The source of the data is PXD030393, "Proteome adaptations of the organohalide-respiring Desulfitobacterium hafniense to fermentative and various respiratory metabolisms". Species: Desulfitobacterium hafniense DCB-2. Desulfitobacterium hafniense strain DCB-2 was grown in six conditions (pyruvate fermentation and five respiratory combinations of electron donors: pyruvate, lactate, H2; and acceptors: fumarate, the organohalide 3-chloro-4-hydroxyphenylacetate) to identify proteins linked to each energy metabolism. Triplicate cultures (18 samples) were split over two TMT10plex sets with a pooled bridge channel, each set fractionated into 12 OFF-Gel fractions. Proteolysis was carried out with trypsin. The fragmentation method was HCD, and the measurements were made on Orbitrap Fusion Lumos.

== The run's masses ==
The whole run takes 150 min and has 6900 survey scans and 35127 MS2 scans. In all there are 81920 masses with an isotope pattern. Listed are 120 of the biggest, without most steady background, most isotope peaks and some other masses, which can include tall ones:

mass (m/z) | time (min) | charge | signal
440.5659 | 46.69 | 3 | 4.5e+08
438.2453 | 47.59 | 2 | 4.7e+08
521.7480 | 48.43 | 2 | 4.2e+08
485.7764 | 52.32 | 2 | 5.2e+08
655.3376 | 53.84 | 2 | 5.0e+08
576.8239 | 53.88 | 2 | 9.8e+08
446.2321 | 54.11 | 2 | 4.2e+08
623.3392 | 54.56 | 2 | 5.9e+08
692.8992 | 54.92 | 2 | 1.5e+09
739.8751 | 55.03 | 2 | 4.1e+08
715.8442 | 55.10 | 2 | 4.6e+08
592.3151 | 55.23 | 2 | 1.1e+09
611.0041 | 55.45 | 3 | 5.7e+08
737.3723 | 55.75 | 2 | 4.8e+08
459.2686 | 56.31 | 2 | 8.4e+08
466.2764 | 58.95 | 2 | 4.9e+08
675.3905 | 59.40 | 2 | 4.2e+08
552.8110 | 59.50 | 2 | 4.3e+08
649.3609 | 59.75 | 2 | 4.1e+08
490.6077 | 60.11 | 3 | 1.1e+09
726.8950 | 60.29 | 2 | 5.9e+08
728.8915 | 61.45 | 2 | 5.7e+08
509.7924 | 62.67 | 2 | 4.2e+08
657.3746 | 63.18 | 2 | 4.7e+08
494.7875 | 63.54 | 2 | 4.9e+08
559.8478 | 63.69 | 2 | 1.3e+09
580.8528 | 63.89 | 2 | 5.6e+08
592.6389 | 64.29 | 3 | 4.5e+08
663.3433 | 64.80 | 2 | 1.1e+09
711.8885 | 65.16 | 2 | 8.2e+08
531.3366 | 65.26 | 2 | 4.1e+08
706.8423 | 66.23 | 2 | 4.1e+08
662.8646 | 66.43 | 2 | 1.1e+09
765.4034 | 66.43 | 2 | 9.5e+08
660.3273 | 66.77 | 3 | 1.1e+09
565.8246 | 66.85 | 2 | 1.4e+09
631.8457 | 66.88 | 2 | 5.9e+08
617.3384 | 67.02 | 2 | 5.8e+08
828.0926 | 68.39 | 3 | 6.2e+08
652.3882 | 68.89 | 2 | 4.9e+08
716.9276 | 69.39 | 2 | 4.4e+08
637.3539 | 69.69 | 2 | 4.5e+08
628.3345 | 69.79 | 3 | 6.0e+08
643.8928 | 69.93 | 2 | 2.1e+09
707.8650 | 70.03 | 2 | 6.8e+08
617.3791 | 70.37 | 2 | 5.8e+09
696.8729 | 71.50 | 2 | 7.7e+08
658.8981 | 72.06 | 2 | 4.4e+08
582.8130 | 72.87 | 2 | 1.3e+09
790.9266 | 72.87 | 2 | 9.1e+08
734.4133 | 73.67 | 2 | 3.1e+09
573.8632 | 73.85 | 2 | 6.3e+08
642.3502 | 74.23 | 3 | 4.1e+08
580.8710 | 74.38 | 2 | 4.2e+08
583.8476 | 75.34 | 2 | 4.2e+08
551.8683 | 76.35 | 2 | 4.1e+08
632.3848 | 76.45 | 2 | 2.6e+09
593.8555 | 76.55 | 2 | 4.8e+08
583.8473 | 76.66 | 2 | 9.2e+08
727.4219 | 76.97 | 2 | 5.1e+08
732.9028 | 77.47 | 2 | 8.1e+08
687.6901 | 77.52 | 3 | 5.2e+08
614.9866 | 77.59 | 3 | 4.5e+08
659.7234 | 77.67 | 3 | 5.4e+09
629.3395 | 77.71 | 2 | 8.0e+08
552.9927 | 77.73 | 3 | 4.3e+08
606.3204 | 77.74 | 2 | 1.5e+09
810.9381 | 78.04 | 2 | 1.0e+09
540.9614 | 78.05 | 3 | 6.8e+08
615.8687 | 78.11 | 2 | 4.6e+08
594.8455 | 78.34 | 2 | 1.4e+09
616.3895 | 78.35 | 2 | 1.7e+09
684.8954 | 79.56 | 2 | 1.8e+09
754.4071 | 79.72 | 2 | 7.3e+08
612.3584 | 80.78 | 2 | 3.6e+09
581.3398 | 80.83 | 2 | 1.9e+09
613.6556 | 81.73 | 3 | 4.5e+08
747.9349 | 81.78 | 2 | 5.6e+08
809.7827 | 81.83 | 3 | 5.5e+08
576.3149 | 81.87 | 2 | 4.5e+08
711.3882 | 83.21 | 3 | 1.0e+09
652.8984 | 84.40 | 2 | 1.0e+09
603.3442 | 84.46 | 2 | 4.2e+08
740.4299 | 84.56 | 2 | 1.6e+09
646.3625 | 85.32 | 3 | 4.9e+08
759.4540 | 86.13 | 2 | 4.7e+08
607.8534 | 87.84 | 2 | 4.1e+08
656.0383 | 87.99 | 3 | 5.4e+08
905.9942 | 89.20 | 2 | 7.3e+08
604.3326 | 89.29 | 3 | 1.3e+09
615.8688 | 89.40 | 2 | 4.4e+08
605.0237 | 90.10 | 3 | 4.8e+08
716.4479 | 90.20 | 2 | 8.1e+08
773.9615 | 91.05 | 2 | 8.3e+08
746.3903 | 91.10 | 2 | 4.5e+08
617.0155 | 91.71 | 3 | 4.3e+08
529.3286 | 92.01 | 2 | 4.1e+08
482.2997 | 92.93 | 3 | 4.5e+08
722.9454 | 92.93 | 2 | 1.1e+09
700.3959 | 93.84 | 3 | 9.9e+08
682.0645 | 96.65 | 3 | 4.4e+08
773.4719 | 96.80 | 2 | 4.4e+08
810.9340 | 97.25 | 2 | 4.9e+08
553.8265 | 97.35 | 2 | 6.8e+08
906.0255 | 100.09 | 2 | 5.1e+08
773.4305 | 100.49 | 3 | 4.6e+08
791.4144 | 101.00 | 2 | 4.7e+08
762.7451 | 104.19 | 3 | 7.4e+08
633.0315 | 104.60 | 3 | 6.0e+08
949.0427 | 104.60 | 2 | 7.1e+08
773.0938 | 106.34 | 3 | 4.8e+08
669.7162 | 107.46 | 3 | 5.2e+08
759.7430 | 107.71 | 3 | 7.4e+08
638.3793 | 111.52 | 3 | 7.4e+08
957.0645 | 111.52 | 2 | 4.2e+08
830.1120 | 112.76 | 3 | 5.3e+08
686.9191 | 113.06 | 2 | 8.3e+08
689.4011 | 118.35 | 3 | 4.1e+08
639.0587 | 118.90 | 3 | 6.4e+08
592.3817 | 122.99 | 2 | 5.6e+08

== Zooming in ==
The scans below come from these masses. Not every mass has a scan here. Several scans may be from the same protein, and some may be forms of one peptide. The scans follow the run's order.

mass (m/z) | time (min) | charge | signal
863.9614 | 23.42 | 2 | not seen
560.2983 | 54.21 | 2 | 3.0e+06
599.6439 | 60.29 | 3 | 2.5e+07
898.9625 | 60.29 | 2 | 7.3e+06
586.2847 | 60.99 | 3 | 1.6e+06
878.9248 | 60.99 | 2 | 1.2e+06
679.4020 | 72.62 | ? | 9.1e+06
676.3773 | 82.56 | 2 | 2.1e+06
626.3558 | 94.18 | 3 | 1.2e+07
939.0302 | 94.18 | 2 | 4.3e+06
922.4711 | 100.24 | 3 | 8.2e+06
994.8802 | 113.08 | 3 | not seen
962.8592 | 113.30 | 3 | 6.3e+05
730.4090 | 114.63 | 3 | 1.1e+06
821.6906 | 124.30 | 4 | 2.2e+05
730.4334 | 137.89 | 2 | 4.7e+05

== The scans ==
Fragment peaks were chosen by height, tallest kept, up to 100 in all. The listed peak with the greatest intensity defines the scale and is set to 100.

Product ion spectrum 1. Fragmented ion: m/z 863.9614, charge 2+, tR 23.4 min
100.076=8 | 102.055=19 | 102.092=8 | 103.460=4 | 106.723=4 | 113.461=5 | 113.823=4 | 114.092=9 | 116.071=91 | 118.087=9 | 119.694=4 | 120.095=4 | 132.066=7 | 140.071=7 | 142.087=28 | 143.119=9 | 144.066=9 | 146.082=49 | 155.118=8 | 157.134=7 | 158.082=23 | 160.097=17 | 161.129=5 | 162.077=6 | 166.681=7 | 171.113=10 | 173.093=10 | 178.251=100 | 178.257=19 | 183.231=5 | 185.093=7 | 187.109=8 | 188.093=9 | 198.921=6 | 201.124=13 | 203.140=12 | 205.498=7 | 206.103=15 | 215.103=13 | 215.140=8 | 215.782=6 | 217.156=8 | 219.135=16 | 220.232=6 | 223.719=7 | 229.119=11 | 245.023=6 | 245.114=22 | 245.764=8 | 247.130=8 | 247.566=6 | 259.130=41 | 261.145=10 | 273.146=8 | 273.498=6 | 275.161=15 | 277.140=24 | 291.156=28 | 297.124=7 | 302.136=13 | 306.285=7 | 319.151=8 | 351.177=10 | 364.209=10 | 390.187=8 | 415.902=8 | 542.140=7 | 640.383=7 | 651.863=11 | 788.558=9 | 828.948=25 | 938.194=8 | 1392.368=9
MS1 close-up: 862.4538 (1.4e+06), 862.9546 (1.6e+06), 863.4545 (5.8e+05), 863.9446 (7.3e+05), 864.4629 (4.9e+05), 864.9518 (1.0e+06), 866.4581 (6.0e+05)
Likeliest peptide: no reliable match

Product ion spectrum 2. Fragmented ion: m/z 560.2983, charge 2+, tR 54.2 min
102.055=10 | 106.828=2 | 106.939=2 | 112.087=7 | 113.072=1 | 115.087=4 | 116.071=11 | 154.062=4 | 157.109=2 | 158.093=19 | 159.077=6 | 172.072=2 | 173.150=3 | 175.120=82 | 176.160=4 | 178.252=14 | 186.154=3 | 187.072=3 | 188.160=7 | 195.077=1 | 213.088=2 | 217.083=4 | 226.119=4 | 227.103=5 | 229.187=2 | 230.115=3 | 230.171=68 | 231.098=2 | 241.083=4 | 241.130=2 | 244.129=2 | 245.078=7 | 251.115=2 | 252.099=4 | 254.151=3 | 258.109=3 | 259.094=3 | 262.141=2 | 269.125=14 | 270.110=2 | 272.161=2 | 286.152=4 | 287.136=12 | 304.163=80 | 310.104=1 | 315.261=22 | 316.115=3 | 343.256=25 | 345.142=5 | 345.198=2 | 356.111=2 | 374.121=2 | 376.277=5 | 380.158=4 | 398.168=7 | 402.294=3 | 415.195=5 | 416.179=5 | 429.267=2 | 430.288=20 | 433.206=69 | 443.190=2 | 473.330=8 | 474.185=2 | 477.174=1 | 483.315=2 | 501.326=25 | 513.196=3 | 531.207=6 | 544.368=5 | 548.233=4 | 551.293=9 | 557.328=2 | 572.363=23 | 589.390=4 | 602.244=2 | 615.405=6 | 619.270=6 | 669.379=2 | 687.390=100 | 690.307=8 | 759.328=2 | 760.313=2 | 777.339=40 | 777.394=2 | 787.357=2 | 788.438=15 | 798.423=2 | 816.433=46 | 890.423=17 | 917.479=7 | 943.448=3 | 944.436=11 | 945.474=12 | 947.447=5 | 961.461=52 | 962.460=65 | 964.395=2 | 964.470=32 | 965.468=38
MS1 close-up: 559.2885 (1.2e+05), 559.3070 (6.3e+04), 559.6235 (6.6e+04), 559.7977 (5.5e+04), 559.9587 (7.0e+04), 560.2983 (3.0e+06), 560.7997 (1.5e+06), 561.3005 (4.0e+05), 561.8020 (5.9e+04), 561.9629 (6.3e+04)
Likeliest peptide: [+229.1629]-LSAADEER, 0.99
Explained peaks:
102.055  imm(E)
112.087  imm(R-NH3)
157.109  y_1-H2O+
158.093  y_1-NH3+
159.077  int(SA)
175.120  y_1+
187.072  int(AD)
217.083  int(DE-CO)
230.115  int(SAA)
230.171  tag ion
231.098  int(EE-CO)
241.083  int(EE-H2O)
245.078  int(DE)
258.109  int(AAD)
259.094  int(EE)
286.152  y_2-H2O+
287.136  y_2-NH3+
304.163  y_2+
315.261  a_1+
316.115  int(ADE)
343.256  b_1+
345.142  int(SAAD)
356.111  int(DEE-H2O)
374.121  int(DEE)
402.294  a_2+
415.195  y_3-H2O+
416.179  y_3-NH3+
430.288  b_2+
433.206  y_3+
473.330  a_3+
483.315  b_3-H2O+
501.326  b_3+
531.207  y_4-NH3+
544.368  a_4+
548.233  y_4+
551.293  parent-H2O++
572.363  b_4+
602.244  y_5-NH3+
619.270  y_5+
669.379  b_5-H2O+
687.390  b_5+
690.307  y_6+
759.328  y_7-H2O+
760.313  y_7-NH3+
777.339  y_7+
788.438  a_6+
798.423  b_6-H2O+
816.433  b_6+
917.479  a_7+
945.474  b_7+

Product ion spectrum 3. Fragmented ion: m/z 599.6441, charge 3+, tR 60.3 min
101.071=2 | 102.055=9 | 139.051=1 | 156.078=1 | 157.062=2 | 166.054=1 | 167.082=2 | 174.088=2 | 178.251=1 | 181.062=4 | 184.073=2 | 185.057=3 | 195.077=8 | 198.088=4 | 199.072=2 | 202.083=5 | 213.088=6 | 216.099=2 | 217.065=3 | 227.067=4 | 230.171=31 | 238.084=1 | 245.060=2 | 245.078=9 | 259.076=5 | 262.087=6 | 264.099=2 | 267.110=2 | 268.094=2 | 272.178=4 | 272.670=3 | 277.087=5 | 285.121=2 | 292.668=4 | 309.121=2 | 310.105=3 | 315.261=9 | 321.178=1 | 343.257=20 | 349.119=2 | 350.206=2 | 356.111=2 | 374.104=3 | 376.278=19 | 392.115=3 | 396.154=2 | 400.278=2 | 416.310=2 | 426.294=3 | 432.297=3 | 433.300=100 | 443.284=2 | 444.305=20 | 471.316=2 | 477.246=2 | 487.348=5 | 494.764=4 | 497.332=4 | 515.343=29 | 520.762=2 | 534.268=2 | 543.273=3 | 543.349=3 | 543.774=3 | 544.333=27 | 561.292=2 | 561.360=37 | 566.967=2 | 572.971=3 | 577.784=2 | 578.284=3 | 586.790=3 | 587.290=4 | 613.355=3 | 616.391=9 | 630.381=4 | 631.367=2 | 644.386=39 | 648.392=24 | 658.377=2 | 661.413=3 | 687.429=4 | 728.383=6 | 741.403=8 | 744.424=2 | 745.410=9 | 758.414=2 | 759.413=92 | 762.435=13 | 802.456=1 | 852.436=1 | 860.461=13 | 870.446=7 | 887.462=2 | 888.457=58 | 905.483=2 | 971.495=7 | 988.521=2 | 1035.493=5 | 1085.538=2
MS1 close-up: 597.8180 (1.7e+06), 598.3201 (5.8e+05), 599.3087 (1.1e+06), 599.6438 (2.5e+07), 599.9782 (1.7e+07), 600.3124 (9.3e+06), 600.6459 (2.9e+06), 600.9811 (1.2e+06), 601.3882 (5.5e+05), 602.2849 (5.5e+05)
Likeliest peptide: [+229.1629]-ITAEDEM[+15.9949]NSQGK[+229.1629], 0.99
Explained peaks:
101.071  imm(Q)
102.055  imm(E)
174.088  int(NS-CO)
184.073  int(NS-H2O)
198.088  int(SQ-H2O)
202.083  int(NS)
216.099  int(SQ)
227.067  int(ED-H2O)
230.171  tag ion
245.078  int(ED)
259.076  int(EM[+15.9949]-H2O)
262.087  int(M[+15.9949]N)
272.670  y_3-NH3++
277.087  int(EM[+15.9949])
315.261  a_1+
343.257  b_1+
349.119  int(M[+15.9949]NS)
374.104  int(DEM[+15.9949]-H2O)
376.278  y_1+
392.115  int(DEM[+15.9949])
416.310  a_2+
426.294  b_2-H2O+
433.300  y_2+
444.305  b_2+
487.348  a_3+
497.332  b_3-H2O+
515.343  b_3+
543.349  y_3-H2O+
544.333  y_3-NH3+
561.360  y_3+
616.391  a_4+
630.381  y_4-H2O+
631.367  y_4-NH3+
644.386  b_4+
648.392  y_4+
741.403  b_5-H2O+
744.424  y_5-H2O+
745.410  y_5-NH3+
759.413  b_5+
762.435  y_5+
860.461  a_6+
870.446  b_6-H2O+
888.457  b_6+
971.495  b_7-CH4SO+
1035.493  b_7+
1085.538  b_8-CH4SO+

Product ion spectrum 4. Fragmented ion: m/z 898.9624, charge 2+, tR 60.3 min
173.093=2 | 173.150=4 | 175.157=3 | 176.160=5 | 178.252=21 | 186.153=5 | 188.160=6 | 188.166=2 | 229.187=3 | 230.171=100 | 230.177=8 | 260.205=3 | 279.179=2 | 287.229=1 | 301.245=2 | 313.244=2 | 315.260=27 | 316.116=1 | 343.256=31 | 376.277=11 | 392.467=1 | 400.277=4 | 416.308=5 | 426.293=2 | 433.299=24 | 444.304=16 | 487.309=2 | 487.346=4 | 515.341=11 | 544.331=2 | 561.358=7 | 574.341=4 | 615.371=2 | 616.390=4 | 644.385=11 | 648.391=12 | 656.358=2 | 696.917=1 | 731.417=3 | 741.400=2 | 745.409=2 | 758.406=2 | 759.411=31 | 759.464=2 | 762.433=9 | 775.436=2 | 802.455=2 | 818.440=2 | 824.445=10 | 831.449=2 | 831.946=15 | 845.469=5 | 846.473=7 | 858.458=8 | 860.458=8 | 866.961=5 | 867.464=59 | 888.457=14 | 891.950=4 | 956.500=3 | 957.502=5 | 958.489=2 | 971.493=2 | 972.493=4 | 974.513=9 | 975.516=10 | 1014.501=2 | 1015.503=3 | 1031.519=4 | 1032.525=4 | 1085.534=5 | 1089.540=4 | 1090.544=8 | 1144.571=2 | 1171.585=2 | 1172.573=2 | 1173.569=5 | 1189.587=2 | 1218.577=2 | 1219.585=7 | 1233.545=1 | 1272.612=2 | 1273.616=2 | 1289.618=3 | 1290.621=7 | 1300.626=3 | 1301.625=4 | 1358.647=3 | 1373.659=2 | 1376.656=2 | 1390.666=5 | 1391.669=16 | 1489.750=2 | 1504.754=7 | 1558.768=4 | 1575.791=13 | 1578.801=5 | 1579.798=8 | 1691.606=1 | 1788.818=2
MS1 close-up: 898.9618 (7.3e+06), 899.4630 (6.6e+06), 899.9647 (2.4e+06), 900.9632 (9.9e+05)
Same neutral mass as scan 3, at another charge and at about the same time. Recurring here: that scan's b_4+, b_5+, b_6+, y_1+, y_2+, y_3+, y_4+ and y_5+.
Likeliest peptide: [+229.1629]-ITAEDEM[+15.9949]NSQGK[+229.1629], 0.99
Explained peaks:
230.171  tag ion
315.260  a_1+
316.116  int(AED)
343.256  b_1+
376.277  y_1+
416.308  a_2+
426.293  b_2-H2O+
433.299  y_2+
444.304  b_2+
487.346  a_3+
515.341  b_3+
544.331  y_3-NH3+
561.358  y_3+
616.390  a_4+
644.385  b_4+
648.391  y_4+
731.417  a_5+
741.400  b_5-H2O+
745.409  y_5-NH3+
759.411  b_5+
762.433  y_5+
845.469  y_6-CH4SO+
860.458  a_6+
866.961  parent-CH4SO++
888.457  b_6+
971.493  b_7-CH4SO+
974.513  y_7-CH4SO+
975.516  y_7-CH4SO+ iso1
1085.534  b_8-CH4SO+
1089.540  y_8-CH4SO+
1172.573  b_9-CH4SO+
1218.577  y_9-CH4SO+
1289.618  y_10-CH4SO+
1300.626  b_10-CH4SO+
1301.625  b_10-CH4SO+ iso1
1390.666  y_11-CH4SO+

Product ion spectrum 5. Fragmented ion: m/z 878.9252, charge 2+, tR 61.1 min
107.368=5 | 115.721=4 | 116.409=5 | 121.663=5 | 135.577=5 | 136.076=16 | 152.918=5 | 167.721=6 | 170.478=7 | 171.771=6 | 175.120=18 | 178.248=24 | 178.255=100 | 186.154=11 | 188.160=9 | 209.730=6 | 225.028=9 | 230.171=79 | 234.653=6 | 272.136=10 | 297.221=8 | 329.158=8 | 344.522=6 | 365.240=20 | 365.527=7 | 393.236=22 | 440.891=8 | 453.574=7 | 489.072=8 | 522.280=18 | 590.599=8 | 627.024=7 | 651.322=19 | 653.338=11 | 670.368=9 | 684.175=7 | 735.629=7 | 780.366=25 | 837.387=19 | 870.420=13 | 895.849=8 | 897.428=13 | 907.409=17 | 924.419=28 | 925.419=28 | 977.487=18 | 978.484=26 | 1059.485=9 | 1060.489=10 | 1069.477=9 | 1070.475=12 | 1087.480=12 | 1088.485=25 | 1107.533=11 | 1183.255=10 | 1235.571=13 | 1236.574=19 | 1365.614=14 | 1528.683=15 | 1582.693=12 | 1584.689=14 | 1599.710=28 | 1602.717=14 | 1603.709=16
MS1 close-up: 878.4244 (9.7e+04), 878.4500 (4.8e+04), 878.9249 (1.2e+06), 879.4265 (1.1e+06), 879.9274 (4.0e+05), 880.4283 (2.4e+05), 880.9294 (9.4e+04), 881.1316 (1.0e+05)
Likeliest peptide: [+229.1629]-YEEEGSYPVQGNR, 0.99
Explained peaks:
136.076  imm(Y)
175.120  y_1+
230.171  tag ion
272.136  y_2-NH3+
329.158  y_3-NH3+
365.240  a_1+
393.236  b_1+
522.280  b_2+
651.322  b_3+
653.338  y_6-NH3+
670.368  y_6+
780.366  b_4+
837.387  b_5+
870.420  parent-NH3++
924.419  b_6+
925.419  b_6+ iso1
977.487  y_9+
1059.485  a_7+
1060.489  a_7+ iso1
1069.477  b_7-H2O+
1087.480  b_7+
1235.571  y_11+
1236.574  y_11+ iso1

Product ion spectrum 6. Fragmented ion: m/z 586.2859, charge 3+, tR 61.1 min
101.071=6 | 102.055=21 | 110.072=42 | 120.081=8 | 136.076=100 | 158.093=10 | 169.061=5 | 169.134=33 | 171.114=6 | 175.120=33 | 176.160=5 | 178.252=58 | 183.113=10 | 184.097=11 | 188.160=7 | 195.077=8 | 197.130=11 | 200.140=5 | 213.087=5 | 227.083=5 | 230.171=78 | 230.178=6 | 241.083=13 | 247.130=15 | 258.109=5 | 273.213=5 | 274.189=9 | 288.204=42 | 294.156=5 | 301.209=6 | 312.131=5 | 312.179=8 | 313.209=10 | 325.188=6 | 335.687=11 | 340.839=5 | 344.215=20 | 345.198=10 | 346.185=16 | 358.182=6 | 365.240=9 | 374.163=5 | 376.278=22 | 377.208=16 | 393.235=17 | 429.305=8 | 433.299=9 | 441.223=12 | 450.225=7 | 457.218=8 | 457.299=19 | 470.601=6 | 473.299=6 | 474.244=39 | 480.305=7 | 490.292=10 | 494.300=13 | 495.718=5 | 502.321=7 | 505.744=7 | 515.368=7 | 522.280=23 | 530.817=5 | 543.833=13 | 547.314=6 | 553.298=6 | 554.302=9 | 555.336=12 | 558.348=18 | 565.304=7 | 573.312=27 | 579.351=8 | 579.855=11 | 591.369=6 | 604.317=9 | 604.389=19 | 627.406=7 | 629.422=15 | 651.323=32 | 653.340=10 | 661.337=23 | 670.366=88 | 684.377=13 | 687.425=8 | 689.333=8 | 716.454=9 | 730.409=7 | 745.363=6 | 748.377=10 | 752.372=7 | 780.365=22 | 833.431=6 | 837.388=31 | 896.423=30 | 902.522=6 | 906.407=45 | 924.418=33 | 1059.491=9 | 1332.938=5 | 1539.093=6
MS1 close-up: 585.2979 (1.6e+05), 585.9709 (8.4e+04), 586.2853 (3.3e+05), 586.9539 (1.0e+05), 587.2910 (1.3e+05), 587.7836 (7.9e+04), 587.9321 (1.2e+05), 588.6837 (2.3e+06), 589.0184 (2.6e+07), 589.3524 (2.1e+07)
The same neutral mass as scan 5, in a different charge state and at about the same time. Shared peaks include scan 5's b_1+, b_2+, b_3+, b_4+, b_5+, b_6+, y_1+ and y_6+.
Likeliest peptide: [+229.1629]-YEEEGSYPVQGNR, 0.99
Explained peaks:
101.071  imm(Q)
102.055  imm(E)
136.076  imm(Y)
158.093  y_1-NH3+
175.120  y_1+
230.171  tag ion
325.188  int(PVQ)
335.687  y_6++
346.185  y_3+
365.240  a_1+
393.235  b_1+
457.218  y_4-NH3+
474.244  y_4+
522.280  b_2+
573.312  y_5+
651.323  b_3+
653.340  y_6-NH3+
670.366  y_6+
752.372  a_4+
780.365  b_4+
833.431  y_7+
837.388  b_5+
896.423  a_6+
906.407  b_6-H2O+
924.418  b_6+

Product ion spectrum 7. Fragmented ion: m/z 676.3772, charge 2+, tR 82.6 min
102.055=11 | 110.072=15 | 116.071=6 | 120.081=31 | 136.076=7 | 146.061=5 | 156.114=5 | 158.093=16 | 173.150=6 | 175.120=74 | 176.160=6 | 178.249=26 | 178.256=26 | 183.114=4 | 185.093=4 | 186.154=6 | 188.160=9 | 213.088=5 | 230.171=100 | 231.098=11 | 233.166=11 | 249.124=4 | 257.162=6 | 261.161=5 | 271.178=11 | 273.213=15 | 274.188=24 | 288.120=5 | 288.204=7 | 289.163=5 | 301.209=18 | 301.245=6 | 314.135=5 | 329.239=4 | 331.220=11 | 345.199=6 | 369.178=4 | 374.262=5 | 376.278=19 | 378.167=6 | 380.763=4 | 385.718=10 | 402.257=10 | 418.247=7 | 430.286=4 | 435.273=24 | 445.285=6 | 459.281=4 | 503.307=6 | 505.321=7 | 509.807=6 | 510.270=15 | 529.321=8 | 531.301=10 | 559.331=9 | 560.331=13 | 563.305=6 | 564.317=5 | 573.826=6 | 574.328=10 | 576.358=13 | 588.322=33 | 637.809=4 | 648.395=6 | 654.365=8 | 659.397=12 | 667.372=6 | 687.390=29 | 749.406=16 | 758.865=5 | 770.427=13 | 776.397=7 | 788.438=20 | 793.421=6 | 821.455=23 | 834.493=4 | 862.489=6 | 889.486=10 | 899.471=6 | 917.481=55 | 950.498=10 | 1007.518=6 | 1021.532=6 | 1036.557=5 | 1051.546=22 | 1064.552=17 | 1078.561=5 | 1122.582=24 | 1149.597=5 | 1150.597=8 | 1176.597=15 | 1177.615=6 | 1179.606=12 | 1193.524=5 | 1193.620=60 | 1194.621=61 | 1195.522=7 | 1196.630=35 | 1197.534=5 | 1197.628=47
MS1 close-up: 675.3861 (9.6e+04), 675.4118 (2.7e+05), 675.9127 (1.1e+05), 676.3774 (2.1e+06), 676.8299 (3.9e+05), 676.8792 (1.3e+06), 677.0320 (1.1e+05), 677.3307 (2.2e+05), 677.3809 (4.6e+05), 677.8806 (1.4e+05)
Likeliest peptide: [+229.1629]-ATEGVTEFIR, 0.99
Explained peaks:
102.055  imm(E)
120.081  imm(F)
158.093  y_1-NH3+
175.120  y_1+
230.171  tag ion
271.178  y_2-NH3+
273.213  a_1+
288.120  int(TEG)
288.204  y_2+
301.209  b_1+
374.262  a_2+
378.167  int(TEF)
402.257  b_2+
418.247  y_3-NH3+
435.273  y_3+
503.307  a_3+
531.301  b_3+
560.331  a_4+
564.317  y_4+
588.322  b_4+
659.397  a_5+
667.372  parent-H2O++
687.390  b_5+
770.427  b_6-H2O+
788.438  b_6+
821.455  y_7+
889.486  a_7+
899.471  b_7-H2O+
917.481  b_7+
950.498  y_8+
1036.557  a_8+
1051.546  y_9+
1064.552  b_8+

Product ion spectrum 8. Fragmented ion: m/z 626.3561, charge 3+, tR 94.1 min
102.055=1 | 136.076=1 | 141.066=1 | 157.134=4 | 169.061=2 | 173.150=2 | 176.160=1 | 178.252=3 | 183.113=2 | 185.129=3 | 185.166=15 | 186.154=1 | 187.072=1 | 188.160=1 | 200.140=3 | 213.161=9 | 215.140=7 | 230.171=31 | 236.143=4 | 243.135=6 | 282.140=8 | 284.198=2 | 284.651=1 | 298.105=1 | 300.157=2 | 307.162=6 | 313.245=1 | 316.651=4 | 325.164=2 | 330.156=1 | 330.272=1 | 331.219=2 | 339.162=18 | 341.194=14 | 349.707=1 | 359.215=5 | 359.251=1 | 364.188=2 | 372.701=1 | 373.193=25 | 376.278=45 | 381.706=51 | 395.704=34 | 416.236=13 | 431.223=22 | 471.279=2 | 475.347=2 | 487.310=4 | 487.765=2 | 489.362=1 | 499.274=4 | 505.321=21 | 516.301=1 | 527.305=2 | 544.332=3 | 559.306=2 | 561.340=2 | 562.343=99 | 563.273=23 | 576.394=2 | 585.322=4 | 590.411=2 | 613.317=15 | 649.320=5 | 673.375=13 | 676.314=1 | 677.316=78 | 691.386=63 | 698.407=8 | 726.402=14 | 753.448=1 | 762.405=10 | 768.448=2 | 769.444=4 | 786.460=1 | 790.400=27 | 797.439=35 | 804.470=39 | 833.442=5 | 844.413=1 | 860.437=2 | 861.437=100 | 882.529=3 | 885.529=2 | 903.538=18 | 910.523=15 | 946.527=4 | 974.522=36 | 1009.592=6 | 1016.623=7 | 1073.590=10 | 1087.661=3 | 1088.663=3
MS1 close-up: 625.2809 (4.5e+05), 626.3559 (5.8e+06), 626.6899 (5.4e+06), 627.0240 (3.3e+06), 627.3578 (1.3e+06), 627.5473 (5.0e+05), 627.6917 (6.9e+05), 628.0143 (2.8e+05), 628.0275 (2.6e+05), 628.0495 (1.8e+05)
Likeliest peptide: [+229.1629]-EGM[+15.9949]NIAIVLEGEK[+229.1629], 0.99
Explained peaks:
102.055  imm(E)
157.134  int(IA-CO)
169.061  int(EG-H2O)
185.129  int(IA)
185.166  int(IV-CO)
187.072  int(EG)
213.161  int(IV)
215.140  int(LE-CO)
230.171  tag ion
243.135  int(LE)
284.198  int(AIV)
300.157  int(LEG)
331.219  a_1+
359.215  b_1+
359.251  y_1-NH3+
376.278  y_1+
416.236  b_2+
487.310  y_2-H2O+
499.274  b_3-CH4SO+
505.321  y_2+
544.332  y_8++
562.343  y_3+
563.273  b_3+
613.317  b_4-CH4SO+
649.320  a_4+
673.375  y_4-H2O+
677.316  b_4+
691.386  y_4+
726.402  b_5-CH4SO+
762.405  a_5+
786.460  y_5-H2O+
790.400  b_5+
797.439  b_6-CH4SO+
804.470  y_5+
833.442  a_6+
844.413  b_6-NH3+
861.437  b_6+
885.529  y_6-H2O+
903.538  y_6+
910.523  b_7-CH4SO+
946.527  a_7+
974.522  b_7+
1009.592  b_8-CH4SO+
1016.623  y_7+
1073.590  b_8+
1087.661  y_8+
1088.663  y_8+ iso1

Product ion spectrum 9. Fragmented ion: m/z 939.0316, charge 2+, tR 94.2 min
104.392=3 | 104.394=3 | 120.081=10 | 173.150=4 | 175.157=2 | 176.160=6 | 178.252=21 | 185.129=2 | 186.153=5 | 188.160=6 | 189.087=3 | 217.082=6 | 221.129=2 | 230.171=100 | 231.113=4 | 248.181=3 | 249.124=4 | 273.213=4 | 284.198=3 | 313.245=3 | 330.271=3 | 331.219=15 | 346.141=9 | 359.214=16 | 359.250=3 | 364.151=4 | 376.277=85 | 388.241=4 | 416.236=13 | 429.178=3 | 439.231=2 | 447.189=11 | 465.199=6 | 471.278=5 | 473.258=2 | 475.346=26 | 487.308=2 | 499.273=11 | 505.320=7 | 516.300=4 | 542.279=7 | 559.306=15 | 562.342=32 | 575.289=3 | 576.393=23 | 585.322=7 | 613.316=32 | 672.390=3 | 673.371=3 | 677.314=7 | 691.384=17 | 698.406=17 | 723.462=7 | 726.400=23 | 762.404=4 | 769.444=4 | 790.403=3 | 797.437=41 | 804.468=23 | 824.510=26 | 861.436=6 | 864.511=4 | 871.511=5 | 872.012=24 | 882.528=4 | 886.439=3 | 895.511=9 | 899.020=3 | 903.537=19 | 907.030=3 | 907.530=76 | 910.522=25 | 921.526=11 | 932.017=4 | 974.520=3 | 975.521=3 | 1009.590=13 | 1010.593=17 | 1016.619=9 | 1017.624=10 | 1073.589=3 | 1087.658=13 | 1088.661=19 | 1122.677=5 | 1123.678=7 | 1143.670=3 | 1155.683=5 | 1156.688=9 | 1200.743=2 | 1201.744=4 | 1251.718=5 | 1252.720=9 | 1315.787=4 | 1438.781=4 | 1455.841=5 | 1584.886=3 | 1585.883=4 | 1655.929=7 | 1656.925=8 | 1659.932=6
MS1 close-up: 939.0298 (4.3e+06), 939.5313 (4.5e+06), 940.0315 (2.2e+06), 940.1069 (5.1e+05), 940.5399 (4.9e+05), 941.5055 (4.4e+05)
Same neutral mass as scan 8, at another charge and at about the same time. Recurring here: scan 8's y_1+, y_2+, y_3+, y_4+, y_5+, y_6+, y_7+ and y_8+.
Likeliest peptide: [+229.1629]-EGM[+15.9949]NIAIVLEGEK[+229.1629], 0.99
Explained peaks:
230.171  tag ion
284.198  int(AIV)
331.219  a_1+
359.214  b_1+
359.250  y_1-NH3+
376.277  y_1+
388.241  a_2+
416.236  b_2+
487.308  y_2-H2O+
499.273  b_3-CH4SO+
505.320  y_2+
562.342  y_3+
613.316  b_4-CH4SO+
673.371  y_4-H2O+
677.314  b_4+
691.384  y_4+
726.400  b_5-CH4SO+
762.404  a_5+
790.403  b_5+
797.437  b_6-CH4SO+
804.468  y_5+
861.436  b_6+
903.537  y_6+
907.030  parent-CH4SO++
910.522  b_7-CH4SO+
974.520  b_7+
975.521  b_7+ iso1
1009.590  b_8-CH4SO+
1010.593  b_8-CH4SO+ iso1
1016.619  y_7+
1017.624  y_7+ iso1
1073.589  b_8+
1087.658  y_8+
1122.677  b_9-CH4SO+
1200.743  y_9+
1251.718  b_10-CH4SO+

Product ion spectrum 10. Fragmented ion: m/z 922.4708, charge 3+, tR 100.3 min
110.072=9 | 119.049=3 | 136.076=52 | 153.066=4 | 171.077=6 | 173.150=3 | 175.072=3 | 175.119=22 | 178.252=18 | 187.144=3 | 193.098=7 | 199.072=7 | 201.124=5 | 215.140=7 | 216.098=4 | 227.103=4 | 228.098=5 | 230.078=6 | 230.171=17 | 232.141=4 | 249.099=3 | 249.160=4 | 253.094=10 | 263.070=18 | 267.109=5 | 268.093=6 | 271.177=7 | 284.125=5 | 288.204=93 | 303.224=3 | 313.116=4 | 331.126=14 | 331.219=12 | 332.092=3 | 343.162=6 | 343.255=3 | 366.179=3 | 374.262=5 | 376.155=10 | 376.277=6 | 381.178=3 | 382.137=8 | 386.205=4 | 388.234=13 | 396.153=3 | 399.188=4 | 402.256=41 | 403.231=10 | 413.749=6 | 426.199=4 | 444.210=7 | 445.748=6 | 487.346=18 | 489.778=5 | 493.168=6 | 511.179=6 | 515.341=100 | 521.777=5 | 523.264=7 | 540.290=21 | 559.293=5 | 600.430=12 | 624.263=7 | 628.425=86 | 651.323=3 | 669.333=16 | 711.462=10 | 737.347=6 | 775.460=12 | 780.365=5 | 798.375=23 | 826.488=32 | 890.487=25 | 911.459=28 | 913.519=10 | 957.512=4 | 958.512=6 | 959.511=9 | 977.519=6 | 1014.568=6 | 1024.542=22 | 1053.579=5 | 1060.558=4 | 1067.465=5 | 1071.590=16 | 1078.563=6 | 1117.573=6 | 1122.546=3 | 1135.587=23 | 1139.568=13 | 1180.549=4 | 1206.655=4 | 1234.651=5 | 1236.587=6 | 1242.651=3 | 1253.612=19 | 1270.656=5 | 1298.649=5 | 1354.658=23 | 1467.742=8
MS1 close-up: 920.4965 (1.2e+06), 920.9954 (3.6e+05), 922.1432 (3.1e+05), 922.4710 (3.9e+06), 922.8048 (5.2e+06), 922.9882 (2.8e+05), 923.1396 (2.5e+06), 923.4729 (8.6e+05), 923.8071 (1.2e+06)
Likeliest peptide: [+229.1629]-TAIIM[+15.9949]DSTGYLTNDIIEEHDIR, 0.99
Explained peaks:
110.072  imm(H)
136.076  imm(Y)
175.119  y_1+
187.144  int(LT-CO)
215.140  int(LT)
216.098  int(TN)
230.078  int(ND)
230.171  tag ion
249.099  int(EH-H2O)
253.094  int(HD)
263.070  int(M[+15.9949]D)
267.109  int(EH)
271.177  y_2-NH3+
288.204  y_2+
303.224  a_1+
313.116  int(TND-H2O)
331.126  int(TND)
331.219  b_1+
343.162  int(NDI)
366.179  int(HDI)
374.262  a_2+
376.155  int(IM[+15.9949]D)
382.137  int(EHD)
386.205  y_3-NH3+
396.153  int(EEH)
402.256  b_2+
403.231  y_3+
444.210  int(LTND)
487.346  a_3+
511.179  int(EEHD)
515.341  b_3+
523.264  y_4-NH3+
540.290  y_4+
600.430  a_4+
628.425  b_4+
651.323  y_5-H2O+
669.333  y_5+
711.462  b_5-CH4SO+
775.460  b_5+
780.365  y_6-H2O+
798.375  y_6+
826.488  b_6-CH4SO+
890.487  b_6+
911.459  y_7+
913.519  b_7-CH4SO+
959.511  b_7-H2O+
977.519  b_7+
1014.568  b_8-CH4SO+
1024.542  y_8+
1060.558  b_8-H2O+
1071.590  b_9-CH4SO+
1078.563  b_8+
1117.573  b_9-H2O+
1122.546  y_9-NH3+
1135.587  b_9+
1139.568  y_9+
1234.651  b_10-CH4SO+
1236.587  y_10-NH3+
1253.612  y_10+
1270.656  a_10+
1298.649  b_10+
1354.658  y_11+
1467.742  y_12+

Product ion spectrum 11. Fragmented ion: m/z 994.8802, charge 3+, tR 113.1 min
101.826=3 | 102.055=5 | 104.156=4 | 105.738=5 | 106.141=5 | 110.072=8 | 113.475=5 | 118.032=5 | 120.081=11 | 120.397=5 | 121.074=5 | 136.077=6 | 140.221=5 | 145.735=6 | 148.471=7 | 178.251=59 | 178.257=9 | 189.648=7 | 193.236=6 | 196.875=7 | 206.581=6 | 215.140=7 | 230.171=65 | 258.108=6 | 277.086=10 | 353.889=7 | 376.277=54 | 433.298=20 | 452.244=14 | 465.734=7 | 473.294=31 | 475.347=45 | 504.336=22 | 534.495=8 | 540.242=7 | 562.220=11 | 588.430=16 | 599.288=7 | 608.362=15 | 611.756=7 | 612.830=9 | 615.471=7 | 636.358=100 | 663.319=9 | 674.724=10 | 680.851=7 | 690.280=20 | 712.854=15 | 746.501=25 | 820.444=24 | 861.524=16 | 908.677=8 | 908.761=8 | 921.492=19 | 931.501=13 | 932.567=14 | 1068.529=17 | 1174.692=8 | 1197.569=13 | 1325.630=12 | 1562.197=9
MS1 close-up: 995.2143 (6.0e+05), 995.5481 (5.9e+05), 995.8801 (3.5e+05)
Likeliest peptide: [+229.1629]-GSVYPSTM[+15.9949]EQVVLTAELADGTIVK[+229.1629], 0.99
Explained peaks:
102.055  imm(E)
136.077  imm(Y)
215.140  int(LT)
230.171  tag ion
258.108  int(EQ)
277.086  int(M[+15.9949]E)
376.277  y_1+
473.294  b_3+
475.347  y_2+
562.220  int(PSTM[+15.9949]E)
588.430  y_3+
608.362  a_4+
636.358  b_4+
690.280  int(PSTM[+15.9949]EQ)
746.501  y_5+
820.444  b_6+
861.524  y_6+
921.492  b_7+
932.567  y_7+
1068.529  b_8+
1174.692  y_9+
1197.569  b_9+
1325.630  b_10+

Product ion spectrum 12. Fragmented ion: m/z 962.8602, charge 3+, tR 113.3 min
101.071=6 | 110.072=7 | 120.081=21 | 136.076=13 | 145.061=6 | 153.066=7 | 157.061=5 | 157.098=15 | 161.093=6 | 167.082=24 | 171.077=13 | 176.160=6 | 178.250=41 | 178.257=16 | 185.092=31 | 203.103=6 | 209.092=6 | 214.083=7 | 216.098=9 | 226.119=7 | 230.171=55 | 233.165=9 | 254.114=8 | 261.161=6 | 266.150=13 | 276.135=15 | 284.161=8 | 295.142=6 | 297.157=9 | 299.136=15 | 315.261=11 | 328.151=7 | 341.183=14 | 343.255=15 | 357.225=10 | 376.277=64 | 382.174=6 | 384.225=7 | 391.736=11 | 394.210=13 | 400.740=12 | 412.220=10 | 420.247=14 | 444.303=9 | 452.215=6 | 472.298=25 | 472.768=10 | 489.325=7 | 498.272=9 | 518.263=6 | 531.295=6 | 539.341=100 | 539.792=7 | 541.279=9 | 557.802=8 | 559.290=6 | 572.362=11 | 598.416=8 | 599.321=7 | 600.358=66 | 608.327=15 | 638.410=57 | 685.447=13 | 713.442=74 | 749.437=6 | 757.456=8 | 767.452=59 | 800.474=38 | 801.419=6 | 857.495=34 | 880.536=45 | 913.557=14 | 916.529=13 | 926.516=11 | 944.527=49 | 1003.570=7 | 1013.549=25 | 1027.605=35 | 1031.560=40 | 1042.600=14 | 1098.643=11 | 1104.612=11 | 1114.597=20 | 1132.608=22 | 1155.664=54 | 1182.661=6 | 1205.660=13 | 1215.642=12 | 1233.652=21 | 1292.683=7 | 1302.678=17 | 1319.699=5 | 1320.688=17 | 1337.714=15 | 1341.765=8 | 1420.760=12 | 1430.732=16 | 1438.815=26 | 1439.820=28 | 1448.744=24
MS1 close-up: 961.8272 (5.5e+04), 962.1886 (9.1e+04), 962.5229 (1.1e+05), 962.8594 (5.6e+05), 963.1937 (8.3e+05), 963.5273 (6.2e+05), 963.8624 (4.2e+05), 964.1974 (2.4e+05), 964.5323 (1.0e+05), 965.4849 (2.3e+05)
Likeliest peptide: [+229.1629]-LEQLSGSSTTSQPSVGAFLEVYK[+229.1629], 0.99
Explained peaks:
101.071  imm(Q)
120.081  imm(F)
136.076  imm(Y)
145.061  int(SG)
157.098  int(VG)
167.082  int(PS-H2O)
185.092  int(PS)
203.103  int(TT)
216.098  int(SQ)
226.119  int(QP)
230.171  tag ion
233.165  int(FL-CO)
261.161  int(FL)
266.150  int(PSV-H2O)
276.135  int(GAF)
284.161  int(PSV)
315.261  a_1+
341.183  int(PSVG)
343.255  b_1+
376.277  y_1+
412.220  int(QPSV)
444.303  a_2+
472.298  b_2+
539.341  y_2+
559.290  int(PSVGAF)
572.362  a_3+
600.358  b_3+
638.410  y_3+
685.447  a_4+
713.442  b_4+
749.437  y_4-H2O+
767.452  y_4+
800.474  b_5+
857.495  b_6+
880.536  y_5+
916.529  a_7+
926.516  b_7-H2O+
944.527  b_7+
1003.570  a_8+
1013.549  b_8-H2O+
1027.605  y_6+
1031.560  b_8+
1098.643  y_7+
1104.612  a_9+
1114.597  b_9-H2O+
1132.608  b_9+
1155.664  y_8+
1205.660  a_10+
1215.642  b_10-H2O+
1233.652  b_10+
1302.678  b_11-H2O+
1320.688  b_11+
1341.765  y_10+
1420.760  a_12+
1430.732  b_12-H2O+
1438.815  y_11+
1439.820  y_11+ iso1
1448.744  b_12+

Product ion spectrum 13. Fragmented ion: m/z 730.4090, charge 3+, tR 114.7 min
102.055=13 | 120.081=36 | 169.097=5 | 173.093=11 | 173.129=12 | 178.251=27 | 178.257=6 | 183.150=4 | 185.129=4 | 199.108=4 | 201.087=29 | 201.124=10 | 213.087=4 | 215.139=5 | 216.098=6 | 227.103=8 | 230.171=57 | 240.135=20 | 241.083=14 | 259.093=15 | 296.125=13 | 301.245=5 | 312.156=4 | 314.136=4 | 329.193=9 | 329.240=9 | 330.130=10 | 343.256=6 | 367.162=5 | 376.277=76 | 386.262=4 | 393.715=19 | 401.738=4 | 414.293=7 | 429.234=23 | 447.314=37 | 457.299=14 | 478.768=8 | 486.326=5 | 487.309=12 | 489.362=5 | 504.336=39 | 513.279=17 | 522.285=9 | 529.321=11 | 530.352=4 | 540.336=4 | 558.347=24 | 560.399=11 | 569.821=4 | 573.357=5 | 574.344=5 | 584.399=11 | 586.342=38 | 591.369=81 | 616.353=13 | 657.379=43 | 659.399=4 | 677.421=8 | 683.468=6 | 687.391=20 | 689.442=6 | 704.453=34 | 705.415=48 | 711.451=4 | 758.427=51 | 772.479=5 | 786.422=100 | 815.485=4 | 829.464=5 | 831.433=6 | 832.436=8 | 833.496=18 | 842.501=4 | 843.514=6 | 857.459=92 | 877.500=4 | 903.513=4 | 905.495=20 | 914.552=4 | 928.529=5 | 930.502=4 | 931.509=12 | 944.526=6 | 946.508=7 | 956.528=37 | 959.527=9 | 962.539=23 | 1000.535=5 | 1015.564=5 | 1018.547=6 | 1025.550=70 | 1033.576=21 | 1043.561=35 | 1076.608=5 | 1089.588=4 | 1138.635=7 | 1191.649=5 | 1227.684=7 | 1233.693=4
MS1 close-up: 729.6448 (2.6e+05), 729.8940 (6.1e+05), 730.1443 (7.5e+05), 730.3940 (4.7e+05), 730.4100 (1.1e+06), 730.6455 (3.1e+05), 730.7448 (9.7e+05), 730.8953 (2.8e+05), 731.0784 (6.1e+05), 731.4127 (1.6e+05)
Likeliest peptide: [+229.1629]-VGAEAEAVSIAEELSQK[+229.1629], 0.99
Explained peaks:
102.055  imm(E)
173.093  int(AE-CO)
173.129  int(SI-CO)
185.129  int(IA)
201.087  int(AE)
201.124  int(SI)
216.098  int(SQ)
230.171  tag ion
241.083  int(EE-H2O)
259.093  int(EE)
301.245  a_1+
329.240  b_1+
330.130  int(EAE)
376.277  y_1+
386.262  b_2+
457.299  b_3+
486.326  y_2-H2O+
487.309  y_2-NH3+
504.336  y_2+
558.347  a_4+
573.357  y_3-H2O+
574.344  y_3-NH3+
586.342  b_4+
591.369  y_3+
657.379  b_5+
704.453  y_4+
758.427  a_6+
786.422  b_6+
815.485  y_5-H2O+
829.464  a_7+
833.496  y_5+
857.459  b_7+
928.529  a_8+
944.526  y_6-H2O+
956.528  b_8+
962.539  y_6+
1015.564  y_7-H2O+
1025.550  b_9-H2O+
1033.576  y_7+
1043.561  b_9+
1138.635  b_10-H2O+
1227.684  b_11+
1233.693  y_9+

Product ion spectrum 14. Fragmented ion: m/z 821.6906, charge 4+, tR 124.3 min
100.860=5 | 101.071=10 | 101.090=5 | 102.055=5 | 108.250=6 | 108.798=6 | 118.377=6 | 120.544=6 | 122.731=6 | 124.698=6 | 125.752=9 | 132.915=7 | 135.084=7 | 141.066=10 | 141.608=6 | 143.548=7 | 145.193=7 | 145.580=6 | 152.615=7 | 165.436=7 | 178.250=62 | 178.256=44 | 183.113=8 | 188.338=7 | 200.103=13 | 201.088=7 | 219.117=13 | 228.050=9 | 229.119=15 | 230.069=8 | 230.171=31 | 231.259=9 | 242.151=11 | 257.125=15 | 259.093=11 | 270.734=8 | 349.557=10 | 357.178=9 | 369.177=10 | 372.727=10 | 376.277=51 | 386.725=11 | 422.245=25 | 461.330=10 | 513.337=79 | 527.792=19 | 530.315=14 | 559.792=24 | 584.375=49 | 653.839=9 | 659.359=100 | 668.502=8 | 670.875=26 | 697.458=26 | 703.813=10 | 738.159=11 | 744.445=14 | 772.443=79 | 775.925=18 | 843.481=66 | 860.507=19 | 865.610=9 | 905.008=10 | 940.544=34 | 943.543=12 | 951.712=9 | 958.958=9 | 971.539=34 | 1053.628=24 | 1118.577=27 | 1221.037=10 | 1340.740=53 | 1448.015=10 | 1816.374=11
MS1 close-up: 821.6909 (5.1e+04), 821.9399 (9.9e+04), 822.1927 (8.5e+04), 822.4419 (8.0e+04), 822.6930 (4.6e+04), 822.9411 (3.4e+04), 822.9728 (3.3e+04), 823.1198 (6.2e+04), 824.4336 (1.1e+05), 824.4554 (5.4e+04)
Likeliest peptide: [+229.1629]-ATQEIAQM[+15.9949]VEELQQVGTELNELAHK[+229.1629], 0.99
Explained peaks:
101.071  imm(Q)
102.055  imm(E)
200.103  int(AQ)
229.119  int(VE)
230.171  tag ion
242.151  int(LQ)
257.125  int(QQ)
259.093  int(EE)
357.178  int(ELN)
376.277  y_1+
513.337  y_2+
530.315  b_3+
584.375  y_3+
659.359  b_4+
670.875  y_10++
697.458  y_4+
744.445  a_5+
772.443  b_5+
775.925  y_12-NH3++
843.481  b_6+
905.008  y_14++
940.544  y_6+
943.543  a_7+
971.539  b_7+
1053.628  y_7+
1118.577  b_8+
1340.740  y_10+

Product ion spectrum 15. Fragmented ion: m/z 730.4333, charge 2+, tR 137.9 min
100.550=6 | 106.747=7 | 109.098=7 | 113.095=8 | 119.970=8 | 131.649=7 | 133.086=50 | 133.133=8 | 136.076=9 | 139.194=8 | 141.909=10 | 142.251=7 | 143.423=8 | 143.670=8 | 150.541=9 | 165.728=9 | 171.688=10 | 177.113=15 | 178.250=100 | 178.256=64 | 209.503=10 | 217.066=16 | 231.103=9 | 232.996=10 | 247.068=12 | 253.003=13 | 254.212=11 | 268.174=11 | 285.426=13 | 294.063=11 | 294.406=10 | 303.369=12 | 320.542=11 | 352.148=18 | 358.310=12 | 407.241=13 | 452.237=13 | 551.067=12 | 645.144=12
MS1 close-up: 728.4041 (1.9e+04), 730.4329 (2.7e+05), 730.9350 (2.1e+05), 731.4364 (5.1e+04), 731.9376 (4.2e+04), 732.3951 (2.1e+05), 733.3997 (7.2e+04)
Likeliest peptide: no peptide assigned

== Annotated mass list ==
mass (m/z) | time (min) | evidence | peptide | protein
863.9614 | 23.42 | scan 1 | unknown | -
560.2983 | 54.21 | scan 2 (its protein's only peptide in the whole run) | [+229.1629]-LSAADEER | rlmH (rests on one peptide)
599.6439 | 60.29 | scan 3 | [+229.1629]-ITAEDEM[+15.9949]NSQGK[+229.1629] | Methyl-accepting chemotaxis sensory transducer (B8FT34)
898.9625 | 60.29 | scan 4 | [+229.1629]-ITAEDEM[+15.9949]NSQGK[+229.1629] | Methyl-accepting chemotaxis sensory transducer (B8FT34)
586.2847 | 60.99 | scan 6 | [+229.1629]-YEEEGSYPVQGNR | Putative gluconeogenesis factor (B8FXW5)
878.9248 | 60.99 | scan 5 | [+229.1629]-YEEEGSYPVQGNR | Putative gluconeogenesis factor (B8FXW5)
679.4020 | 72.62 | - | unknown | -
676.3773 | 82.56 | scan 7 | [+229.1629]-ATEGVTEFIR | Methyl-accepting chemotaxis sensory transducer (B8FT34)
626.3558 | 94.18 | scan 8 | [+229.1629]-EGM[+15.9949]NIAIVLEGEK[+229.1629] | Methyl-accepting chemotaxis sensory transducer (B8FT34)
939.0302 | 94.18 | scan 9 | [+229.1629]-EGM[+15.9949]NIAIVLEGEK[+229.1629] | Methyl-accepting chemotaxis sensory transducer (B8FT34)
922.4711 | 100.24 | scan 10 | [+229.1629]-TAIIM[+15.9949]DSTGYLTNDIIEEHDIR | DegV family protein (B8FXA6)
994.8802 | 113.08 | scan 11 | [+229.1629]-GSVYPSTM[+15.9949]EQVVLTAELADGTIVK[+229.1629] | Putative gluconeogenesis factor (B8FXW5)
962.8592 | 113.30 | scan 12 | [+229.1629]-LEQLSGSSTTSQPSVGAFLEVYK[+229.1629] | DegV family protein (B8FXA6)
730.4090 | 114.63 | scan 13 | [+229.1629]-VGAEAEAVSIAEELSQK[+229.1629] | DegV family protein (B8FXA6)
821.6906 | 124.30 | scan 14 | [+229.1629]-ATQEIAQM[+15.9949]VEELQQVGTELNELAHK[+229.1629] | Methyl-accepting chemotaxis sensory transducer (B8FT34)
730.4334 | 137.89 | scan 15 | unknown | -

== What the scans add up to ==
- Scans 3, 4, 7, 8, 9 and 14: 4 peptides of Methyl-accepting chemotaxis sensory transducer (Dhaf_4040, B8FT34). These scans cover residues 61-72, 75-87, 172-181 and 260-284 of its 285 residues.
- Scans 5, 6 and 11: 2 peptides of Putative gluconeogenesis factor (Dhaf_4721, B8FXW5). These scans cover residues 238-261 and 382-394 of its 457 residues.
- Scans 10, 12 and 13: 3 peptides of DegV family protein (Dhaf_2801, B8FXA6). These scans cover residues 4-25, 52-74 and 235-251 of its 284 residues.